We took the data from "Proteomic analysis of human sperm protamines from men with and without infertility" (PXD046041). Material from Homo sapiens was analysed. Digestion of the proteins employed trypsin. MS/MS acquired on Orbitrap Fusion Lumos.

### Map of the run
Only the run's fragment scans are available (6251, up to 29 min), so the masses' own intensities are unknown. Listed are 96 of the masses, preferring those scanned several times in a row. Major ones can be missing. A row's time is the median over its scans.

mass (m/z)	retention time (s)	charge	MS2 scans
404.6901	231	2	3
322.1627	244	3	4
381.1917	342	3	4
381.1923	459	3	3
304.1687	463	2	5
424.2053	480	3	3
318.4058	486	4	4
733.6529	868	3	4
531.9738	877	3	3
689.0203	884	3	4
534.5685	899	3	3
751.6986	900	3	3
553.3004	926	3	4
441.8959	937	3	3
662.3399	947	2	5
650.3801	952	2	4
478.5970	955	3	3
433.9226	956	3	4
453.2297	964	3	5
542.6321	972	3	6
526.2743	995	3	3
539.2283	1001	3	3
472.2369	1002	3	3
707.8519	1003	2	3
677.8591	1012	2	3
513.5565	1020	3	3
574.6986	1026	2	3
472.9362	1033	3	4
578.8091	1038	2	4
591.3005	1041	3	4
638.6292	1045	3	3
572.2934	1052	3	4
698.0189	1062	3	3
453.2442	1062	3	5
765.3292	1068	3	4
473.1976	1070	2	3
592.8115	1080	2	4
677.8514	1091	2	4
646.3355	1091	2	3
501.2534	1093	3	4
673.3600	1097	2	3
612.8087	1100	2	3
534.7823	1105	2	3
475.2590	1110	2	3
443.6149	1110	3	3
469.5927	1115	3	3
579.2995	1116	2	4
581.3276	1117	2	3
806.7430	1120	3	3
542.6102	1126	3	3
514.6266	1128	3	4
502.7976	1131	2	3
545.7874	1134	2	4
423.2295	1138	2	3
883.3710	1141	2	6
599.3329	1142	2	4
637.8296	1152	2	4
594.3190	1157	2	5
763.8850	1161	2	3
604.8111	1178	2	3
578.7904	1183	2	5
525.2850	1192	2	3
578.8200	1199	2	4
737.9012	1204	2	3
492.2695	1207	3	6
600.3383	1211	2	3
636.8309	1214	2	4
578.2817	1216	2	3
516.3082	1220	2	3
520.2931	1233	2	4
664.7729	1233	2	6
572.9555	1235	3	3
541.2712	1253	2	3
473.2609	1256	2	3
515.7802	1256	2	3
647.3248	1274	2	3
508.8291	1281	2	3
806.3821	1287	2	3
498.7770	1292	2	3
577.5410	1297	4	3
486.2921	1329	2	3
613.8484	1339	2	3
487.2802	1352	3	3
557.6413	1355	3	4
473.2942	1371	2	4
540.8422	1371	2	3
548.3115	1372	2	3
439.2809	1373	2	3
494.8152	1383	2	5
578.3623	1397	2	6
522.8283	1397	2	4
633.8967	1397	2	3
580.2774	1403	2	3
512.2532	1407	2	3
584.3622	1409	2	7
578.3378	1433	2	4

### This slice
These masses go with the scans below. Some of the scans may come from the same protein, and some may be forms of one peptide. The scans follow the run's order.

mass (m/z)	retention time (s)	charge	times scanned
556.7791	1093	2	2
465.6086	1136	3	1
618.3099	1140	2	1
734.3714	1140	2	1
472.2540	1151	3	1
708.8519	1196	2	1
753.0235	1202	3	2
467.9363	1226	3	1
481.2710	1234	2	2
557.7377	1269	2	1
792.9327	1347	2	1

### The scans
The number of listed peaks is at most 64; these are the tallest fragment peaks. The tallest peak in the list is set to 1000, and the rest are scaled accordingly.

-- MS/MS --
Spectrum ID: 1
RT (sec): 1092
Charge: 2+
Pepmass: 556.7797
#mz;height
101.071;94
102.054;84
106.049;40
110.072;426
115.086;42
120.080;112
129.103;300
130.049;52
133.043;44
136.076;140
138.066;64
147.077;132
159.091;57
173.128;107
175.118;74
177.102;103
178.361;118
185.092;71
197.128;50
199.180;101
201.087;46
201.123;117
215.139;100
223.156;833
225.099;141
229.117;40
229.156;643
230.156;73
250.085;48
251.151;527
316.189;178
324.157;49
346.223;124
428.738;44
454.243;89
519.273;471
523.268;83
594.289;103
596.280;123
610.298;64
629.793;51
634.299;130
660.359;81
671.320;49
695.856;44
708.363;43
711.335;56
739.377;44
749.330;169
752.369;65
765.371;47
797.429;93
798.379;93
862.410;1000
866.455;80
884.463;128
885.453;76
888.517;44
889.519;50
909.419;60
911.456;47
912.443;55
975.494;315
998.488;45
Top candidate: HILDDIRC[Carbamidomethyl]A (0.99)
Assigned peaks: {"y7": 862.410, "a2": 223.156, "b2": 251.151, "y4": 519.273, "Imm-H": 110.072, "y8": 975.494, "y6": 749.330, "y5": 634.299, "b3-H2O": 346.223, "internal-LD-CO": 201.123, "b5": 594.289, "y2": 250.085, "Imm-C(cam)": 133.043, "internal-LD": 229.117}

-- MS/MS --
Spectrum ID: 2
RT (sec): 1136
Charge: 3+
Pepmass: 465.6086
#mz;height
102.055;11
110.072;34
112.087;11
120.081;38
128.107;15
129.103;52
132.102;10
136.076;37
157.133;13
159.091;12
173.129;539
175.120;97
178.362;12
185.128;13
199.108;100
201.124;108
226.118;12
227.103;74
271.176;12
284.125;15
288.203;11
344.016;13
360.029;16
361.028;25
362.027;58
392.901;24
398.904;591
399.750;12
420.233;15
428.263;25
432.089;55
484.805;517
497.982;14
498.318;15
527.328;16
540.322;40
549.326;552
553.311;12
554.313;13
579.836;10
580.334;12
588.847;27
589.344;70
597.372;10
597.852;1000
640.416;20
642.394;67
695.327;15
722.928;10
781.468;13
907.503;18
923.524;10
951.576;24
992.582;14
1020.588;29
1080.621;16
Top candidate: SLPEGIRPGTVLR (0.99)
Assigned peaks: {"y11^2+": 597.852, "y11^3+": 398.904, "y10^2+": 549.326, "a2": 173.129, "y9^2+": 484.805, "b2": 201.124, "internal-PE-CO": 199.108, "y1": 175.120, "internal-PE": 227.103, "y11-NH3^2+": 589.344, "y6": 642.394, "y10-H2O^2+": 540.322, "y11-H2O^2+": 588.847, "y9-NH3": 951.576, "b9": 907.503, "y10-NH3": 1080.621, "y5-H2O": 527.328, "internal-PEG": 284.125, "b11^2+": 554.313, "y7-NH3": 781.468, "y7^2+": 399.750, "internal-PEGIR": 553.311, "y2-NH3": 271.176, "Imm-R-NH3": 112.087, "y2": 288.203, "Imm-E": 102.055}

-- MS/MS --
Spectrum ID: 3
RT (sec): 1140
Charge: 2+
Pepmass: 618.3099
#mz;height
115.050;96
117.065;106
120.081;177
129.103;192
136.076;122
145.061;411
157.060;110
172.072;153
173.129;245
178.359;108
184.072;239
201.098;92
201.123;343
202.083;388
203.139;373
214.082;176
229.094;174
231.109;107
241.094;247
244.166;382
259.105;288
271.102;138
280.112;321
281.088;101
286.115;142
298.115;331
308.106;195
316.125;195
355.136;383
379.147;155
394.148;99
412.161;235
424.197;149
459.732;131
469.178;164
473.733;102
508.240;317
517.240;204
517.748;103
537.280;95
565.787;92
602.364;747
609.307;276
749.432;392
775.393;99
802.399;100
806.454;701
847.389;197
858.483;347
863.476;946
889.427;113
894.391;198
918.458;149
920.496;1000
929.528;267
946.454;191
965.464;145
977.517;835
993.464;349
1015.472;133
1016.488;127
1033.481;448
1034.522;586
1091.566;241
Top candidate: SGGGGGGGFGRVSLA (0.99)
Assigned peaks: {"y10": 920.496, "y9": 863.476, "y11": 977.517, "y6": 602.364, "y8": 806.454, "b13": 1033.481, "b2": 145.061, "y7": 749.432, "b3": 202.083, "b6-H2O": 355.136, "y2": 203.139, "internal-SL": 201.123, "b5-H2O": 298.115, "b13-H2O^2+": 508.240, "b4": 259.105, "prec-H2O^2+": 609.307, "b4-H2O": 241.094, "internal-SL-CO": 173.129, "y13": 1091.566, "b3-H2O": 184.072, "b7-H2O": 412.161, "b13^2+": 517.240, "b11": 847.389, "b5": 316.125, "b12": 946.454, "Imm-F": 120.081, "internal-GGGG": 229.094, "b8-H2O": 469.178, "internal-GGG": 172.072, "b11^2+": 424.197, "a12": 918.458, "b13-H2O": 1015.472, "a4": 231.109, "a2": 117.065, "b12^2+": 473.733, "internal-GG": 115.050, "y13-H2O^2+": 537.280, "y14-H2O^2+": 565.787}

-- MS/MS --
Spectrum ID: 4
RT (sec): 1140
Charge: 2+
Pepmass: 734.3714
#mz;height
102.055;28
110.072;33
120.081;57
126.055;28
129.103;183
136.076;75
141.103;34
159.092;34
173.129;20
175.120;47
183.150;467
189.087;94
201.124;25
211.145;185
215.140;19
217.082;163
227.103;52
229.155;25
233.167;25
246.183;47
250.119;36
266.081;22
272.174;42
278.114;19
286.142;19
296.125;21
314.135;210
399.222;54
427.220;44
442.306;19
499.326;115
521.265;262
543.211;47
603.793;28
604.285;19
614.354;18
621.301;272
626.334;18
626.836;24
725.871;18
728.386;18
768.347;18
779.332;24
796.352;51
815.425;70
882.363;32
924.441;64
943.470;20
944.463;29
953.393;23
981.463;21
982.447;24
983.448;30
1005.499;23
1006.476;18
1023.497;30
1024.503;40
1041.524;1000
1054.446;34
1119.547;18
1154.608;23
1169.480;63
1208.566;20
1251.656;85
Top candidate: SEPIPESNDGPVKV (0.99)
Assigned peaks: {"y10": 1041.524, "internal-PI-CO": 183.150, "y10^2+": 521.265, "b3": 314.135, "internal-PI": 211.145, "b2": 217.082, "y5": 499.326, "a2": 189.087, "y12": 1251.656, "y8": 815.425, "a4": 399.222, "internal-EP": 227.103, "y2": 246.183, "b4": 427.220, "y10-NH3": 1024.503, "y9": 944.463, "Imm-E": 102.055, "y2-NH3": 229.155, "y12^2+ 13C": 626.836, "y11": 1154.608, "b3-H2O": 296.125, "a3": 286.142, "y4": 442.306, "y6": 614.354, "y12^2+": 626.334}

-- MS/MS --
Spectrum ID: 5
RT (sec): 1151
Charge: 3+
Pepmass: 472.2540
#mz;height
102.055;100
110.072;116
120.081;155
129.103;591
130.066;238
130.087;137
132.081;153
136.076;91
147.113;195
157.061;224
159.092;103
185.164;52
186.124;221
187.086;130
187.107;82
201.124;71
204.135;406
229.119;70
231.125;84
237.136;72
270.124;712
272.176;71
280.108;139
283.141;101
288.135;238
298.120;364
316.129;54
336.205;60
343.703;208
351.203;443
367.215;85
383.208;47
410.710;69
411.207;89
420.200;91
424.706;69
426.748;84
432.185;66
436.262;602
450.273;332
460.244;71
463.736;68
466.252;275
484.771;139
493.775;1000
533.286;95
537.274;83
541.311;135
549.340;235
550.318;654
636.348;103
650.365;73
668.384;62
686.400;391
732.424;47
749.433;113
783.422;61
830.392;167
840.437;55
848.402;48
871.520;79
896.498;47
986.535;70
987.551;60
Top candidate: EWLDGKHVVFGK (0.99)
Assigned peaks: {"y9^2+": 493.775, "y10^2+": 550.318, "y8^2+": 436.262, "y1-H2O": 129.103, "y3": 351.203, "y2": 204.135, "y6": 686.400, "b2-H2O": 298.120, "y4": 450.273, "prec-H2O^3+": 466.252, "a2": 288.135, "y5": 549.340, "y2-H2O": 186.124, "y6^2+": 343.703, "y1": 147.113, "Imm-F": 120.081, "y9-H2O^2+": 484.771, "y1-NH3": 130.087, "y10-H2O^2+": 541.311, "Imm-H": 110.072, "Imm-W": 159.092, "a1": 102.055, "b3-H2O": 411.207, "y10^3+": 367.215, "y2-NH3": 187.107, "y8": 871.520, "internal-HV": 237.136, "internal-LD-CO": 201.124, "internal-LD": 229.119, "b7-H2O^2+": 424.706, "internal-HVV": 336.205, "b2": 316.129, "b7-H2O": 848.402}

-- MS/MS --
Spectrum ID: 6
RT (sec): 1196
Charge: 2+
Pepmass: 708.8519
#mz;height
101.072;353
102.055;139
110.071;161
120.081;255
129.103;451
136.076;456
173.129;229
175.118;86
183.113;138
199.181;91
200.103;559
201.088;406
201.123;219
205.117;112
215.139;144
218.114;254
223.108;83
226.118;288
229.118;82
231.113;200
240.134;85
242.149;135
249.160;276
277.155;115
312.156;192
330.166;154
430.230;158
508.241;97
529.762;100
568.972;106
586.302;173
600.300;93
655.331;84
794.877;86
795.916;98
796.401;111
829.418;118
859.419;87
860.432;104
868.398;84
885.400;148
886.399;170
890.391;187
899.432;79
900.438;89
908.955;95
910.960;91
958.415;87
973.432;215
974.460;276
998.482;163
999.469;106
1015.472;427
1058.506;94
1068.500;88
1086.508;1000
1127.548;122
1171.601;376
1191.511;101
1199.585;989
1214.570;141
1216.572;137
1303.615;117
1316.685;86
Top candidate: LSELDDRADALQA (0.99)
Assigned peaks: {"b10": 1086.508, "b11": 1199.585, "y2-H2O": 200.103, "b9": 1015.472, "y2-NH3": 201.088, "a11": 1171.601, "Imm-Q": 101.072, "y9": 974.460, "y2": 218.114, "a2": 173.129, "b2": 201.123, "b3-H2O": 312.156, "b3": 330.166, "Imm-E": 102.055, "b2-H2O": 183.113, "y11": 1216.572, "internal-LQ": 242.149, "b7": 829.418, "y12": 1303.615, "b9^2+": 508.241, "a10": 1058.506, "b11^2+": 600.300, "b8": 900.438, "b10-H2O": 1068.500, "y8": 859.419, "b12-H2O^2+": 655.331, "internal-LD": 229.118}

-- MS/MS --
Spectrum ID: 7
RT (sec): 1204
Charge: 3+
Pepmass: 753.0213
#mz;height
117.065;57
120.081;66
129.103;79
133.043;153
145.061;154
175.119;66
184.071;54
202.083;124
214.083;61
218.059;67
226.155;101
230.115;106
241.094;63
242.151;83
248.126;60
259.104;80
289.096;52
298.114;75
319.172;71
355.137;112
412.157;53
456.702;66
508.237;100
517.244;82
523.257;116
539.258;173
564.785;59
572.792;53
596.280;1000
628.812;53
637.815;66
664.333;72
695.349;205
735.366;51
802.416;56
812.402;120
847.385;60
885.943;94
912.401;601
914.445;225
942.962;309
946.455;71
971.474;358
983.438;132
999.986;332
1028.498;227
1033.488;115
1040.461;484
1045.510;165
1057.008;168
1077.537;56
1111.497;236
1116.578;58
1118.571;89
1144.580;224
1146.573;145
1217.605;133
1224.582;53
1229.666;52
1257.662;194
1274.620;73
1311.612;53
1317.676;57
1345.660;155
Against scan 3, the neutral mass is about 1021.44 Da heavier. Shared peaks include scan 3's b2, b3, b4, b11, b12, b13 and b13^2+. Shifted by that mass: that scan's y2 to 1224.582 (y13 here).
Top candidate: SGGGGGGGFGRVSLAGAC[Carbamidomethyl]GVGGYGSR (0.99)
Assigned peaks: {"y6": 596.280, "y9": 912.401, "y11": 1040.461, "y21^2+": 971.474, "y22^2+": 999.986, "y20^2+": 942.962, "y12": 1111.497, "y23^2+": 1028.498, "y19^2+": 914.445, "y7": 695.349, "y5": 539.258, "y24^2+": 1057.008, "b17": 1345.660, "b2": 145.061, "Imm-C(cam)": 133.043, "b14": 1146.573, "b15": 1217.605, "y10": 983.438, "b3": 202.083, "y17^2+": 812.402, "b13": 1033.488, "b6-H2O": 355.137, "b13-H2O^2+": 508.237, "y18^2+": 885.943, "a14": 1118.571, "internal-LAG": 242.151, "b13^2+": 517.244, "b4": 259.104, "b5-H2O": 298.114, "b16": 1274.620, "b17-H2O^2+": 664.333, "y3": 319.172, "b12": 946.455, "internal-C[Carbamidomethyl]G": 218.059, "Imm-F": 120.081, "b16^2+": 637.815, "y9^2+": 456.702, "y1": 175.119, "b4-H2O": 241.094, "b11": 847.385, "b14-H2O^2+": 564.785, "a2": 117.065, "a17": 1317.676, "b3-H2O": 184.071, "b7-H2O": 412.157, "b16-H2O^2+": 628.812, "y13": 1224.582, "y14": 1311.612, "internal-GAC[Carbamidomethyl]": 289.096}

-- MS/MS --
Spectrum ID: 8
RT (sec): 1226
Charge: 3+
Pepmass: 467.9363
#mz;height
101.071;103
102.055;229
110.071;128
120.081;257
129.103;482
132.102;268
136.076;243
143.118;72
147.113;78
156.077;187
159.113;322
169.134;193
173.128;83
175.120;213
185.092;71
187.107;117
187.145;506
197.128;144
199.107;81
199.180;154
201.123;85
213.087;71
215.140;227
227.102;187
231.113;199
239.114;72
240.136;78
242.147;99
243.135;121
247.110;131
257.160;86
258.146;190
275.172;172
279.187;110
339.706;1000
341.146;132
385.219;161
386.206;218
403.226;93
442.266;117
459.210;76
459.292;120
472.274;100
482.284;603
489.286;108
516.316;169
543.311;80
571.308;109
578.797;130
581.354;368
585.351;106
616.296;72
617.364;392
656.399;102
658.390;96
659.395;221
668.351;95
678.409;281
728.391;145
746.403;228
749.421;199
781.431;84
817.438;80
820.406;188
Top candidate: TLKELAETLQQK (0.99)
Assigned peaks: {"a2": 187.145, "y1-H2O": 129.103, "y5": 617.364, "Imm-E": 102.055, "y6": 746.403, "b2": 215.140, "y3-NH3": 386.206, "y2-NH3": 258.146, "y2": 275.172, "y4": 516.316, "y3-H2O": 385.219, "y6-H2O": 728.391, "b2-H2O": 197.128, "internal-KELA": 442.266, "b5": 585.351, "Imm-Q": 101.071, "b6": 656.399, "b4": 472.274, "y3": 403.226, "y2-H2O": 257.160, "y7": 817.438, "y1": 147.113}

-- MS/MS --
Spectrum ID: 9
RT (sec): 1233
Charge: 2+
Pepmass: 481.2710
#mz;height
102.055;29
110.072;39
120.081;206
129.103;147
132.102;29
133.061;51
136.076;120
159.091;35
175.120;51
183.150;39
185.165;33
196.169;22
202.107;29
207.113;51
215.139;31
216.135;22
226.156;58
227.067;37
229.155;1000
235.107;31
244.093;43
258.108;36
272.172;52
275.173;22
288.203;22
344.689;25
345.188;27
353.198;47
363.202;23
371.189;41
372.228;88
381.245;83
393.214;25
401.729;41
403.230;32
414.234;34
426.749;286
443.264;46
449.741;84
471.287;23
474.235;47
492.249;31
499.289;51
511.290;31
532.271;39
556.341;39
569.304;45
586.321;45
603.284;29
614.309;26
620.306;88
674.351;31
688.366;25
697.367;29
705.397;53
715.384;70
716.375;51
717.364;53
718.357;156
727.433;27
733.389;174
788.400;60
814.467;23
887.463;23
Top candidate: FSKEQLPI (0.99)
Assigned peaks: {"y2": 229.155, "Imm-F": 120.081, "b6": 733.389, "b5": 620.306, "b6-H2O": 715.384, "a6": 705.397, "a2": 207.113, "internal-KEQL": 499.289, "b4-H2O": 474.235, "internal-EQ": 258.108, "b4": 492.249, "b2": 235.107, "y1": 132.102, "b5-NH3": 603.284, "Imm-E": 102.055, "y6": 727.433, "b3-H2O": 345.188, "y7": 814.467, "b3": 363.202, "internal-SK": 216.135}

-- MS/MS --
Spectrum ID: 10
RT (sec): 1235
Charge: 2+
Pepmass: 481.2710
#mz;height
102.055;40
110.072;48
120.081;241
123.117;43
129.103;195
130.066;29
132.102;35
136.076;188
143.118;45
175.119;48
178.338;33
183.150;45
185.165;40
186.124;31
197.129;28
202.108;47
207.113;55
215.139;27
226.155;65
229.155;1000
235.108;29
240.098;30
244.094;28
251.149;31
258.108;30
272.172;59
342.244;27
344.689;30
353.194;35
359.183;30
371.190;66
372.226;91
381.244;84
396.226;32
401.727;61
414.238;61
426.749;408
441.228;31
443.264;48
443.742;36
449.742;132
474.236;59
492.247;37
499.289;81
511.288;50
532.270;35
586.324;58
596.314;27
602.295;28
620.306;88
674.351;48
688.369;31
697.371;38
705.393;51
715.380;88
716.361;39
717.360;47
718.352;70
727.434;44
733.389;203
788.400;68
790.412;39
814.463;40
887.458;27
Same precursor as scan 9 and at about the same time. The peaks in common include scan 9's b2, b4, b5, b6, y1, y2, y6 and y7.
Top candidate: FSKEQLPI (0.99)
Assigned peaks: {"y2": 229.155, "Imm-F": 120.081, "b6": 733.389, "b5": 620.306, "b6-H2O": 715.380, "internal-KEQL": 499.289, "b4-H2O": 474.236, "a2": 207.113, "a6": 705.393, "y6": 727.434, "y7": 814.463, "Imm-E": 102.055, "b6-NH3": 716.361, "b4": 492.247, "y1": 132.102, "internal-EQ-H2O": 240.098, "internal-EQ": 258.108, "b2": 235.108, "b5-H2O": 602.295}

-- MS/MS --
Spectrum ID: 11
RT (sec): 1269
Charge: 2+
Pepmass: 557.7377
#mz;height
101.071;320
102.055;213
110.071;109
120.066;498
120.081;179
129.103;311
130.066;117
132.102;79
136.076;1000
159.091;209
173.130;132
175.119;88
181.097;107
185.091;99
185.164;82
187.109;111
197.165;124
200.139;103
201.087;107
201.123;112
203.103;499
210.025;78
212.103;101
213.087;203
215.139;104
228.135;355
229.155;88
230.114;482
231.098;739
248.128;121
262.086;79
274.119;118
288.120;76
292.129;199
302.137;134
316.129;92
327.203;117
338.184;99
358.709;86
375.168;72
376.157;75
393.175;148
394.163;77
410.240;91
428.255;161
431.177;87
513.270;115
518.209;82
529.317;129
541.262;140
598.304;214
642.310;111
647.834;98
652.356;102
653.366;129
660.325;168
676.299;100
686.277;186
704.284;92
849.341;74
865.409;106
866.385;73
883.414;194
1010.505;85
Top candidate: TEAESWYQT (0.99)
Assigned peaks: {"Imm-Y": 136.076, "b2": 231.098, "a2": 203.103, "y1": 120.066, "y2-H2O": 230.114, "Imm-Q": 101.071, "y1-H2O": 102.055, "Imm-W": 159.091, "b2-H2O": 213.087, "internal-YQ": 292.129, "b6-H2O": 686.277, "y3-H2O": 393.175, "b3": 302.137, "y2": 248.128, "internal-SW": 274.119, "internal-EA": 201.087, "b6": 704.284, "b4": 431.177, "b5": 518.209, "y3-NH3": 394.163, "internal-AES": 288.120, "b7-H2O": 849.341, "y7-H2O": 866.385}

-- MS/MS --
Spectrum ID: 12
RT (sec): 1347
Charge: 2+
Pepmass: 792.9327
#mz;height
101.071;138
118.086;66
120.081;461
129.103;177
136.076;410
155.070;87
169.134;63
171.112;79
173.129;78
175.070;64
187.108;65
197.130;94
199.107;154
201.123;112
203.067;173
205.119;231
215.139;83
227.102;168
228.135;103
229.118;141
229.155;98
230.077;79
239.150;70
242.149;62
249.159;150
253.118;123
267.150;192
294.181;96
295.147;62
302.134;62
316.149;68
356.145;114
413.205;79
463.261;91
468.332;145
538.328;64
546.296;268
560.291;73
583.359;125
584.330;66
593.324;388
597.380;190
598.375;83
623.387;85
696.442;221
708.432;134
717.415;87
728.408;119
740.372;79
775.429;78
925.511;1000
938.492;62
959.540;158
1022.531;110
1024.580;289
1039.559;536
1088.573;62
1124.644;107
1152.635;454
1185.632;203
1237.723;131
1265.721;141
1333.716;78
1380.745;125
Top candidate: VRLVEVGGDVQLDSV (0.99)
Assigned peaks: {"b9": 925.511, "b11": 1152.635, "b10": 1024.580, "y2": 205.119, "b6": 696.442, "b5": 597.380, "b4": 468.332, "b12": 1265.721, "Imm-Q": 101.071, "a12": 1237.723, "b13": 1380.745, "a11": 1124.644, "b9^2+": 463.261, "internal-GGD": 230.077, "b2-NH3": 239.150, "internal-LDS": 316.149, "y1": 118.086, "y2-H2O": 187.108, "y3-H2O": 302.134}

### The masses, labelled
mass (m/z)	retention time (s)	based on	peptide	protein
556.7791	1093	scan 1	HILDDIRC[Carbamidomethyl]A	SPACA5
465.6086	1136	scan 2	SLPEGIRPGTVLR	LGALS7
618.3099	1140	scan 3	SGGGGGGGFGRVSLA	KRT5 (or a close relative), a contaminant
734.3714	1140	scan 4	SEPIPESNDGPVKV	PDIA3
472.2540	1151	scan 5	EWLDGKHVVFGK	PPIA
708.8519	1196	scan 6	LSELDDRADALQA	VAMP2 (or a close relative)
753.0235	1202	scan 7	SGGGGGGGFGRVSLAGAC[Carbamidomethyl]GVGGYGSR	KRT5 (or a close relative), a contaminant
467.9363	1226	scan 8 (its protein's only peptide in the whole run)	TLKELAETLQQK	PTRHD1 (rests on one peptide)
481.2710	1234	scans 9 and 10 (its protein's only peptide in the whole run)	FSKEQLPI	TFAM (rests on one peptide)
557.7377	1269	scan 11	TEAESWYQT	KRT5 (or a close relative), a contaminant
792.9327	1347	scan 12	VRLVEVGGDVQLDSV	LGALS7

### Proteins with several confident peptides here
- Scans 2 and 12: 2 peptides of Galectin-7 (LGALS7, P47929). These scans cover residues 9-21 and 119-133 of its 136 residues.
- Scans 3, 7 and 11: 3 peptides of Keratin, type II cytoskeletal 5 (KRT5, P13647), a common contaminant. These scans cover residues 38-63 and 355-363 of its 590 residues.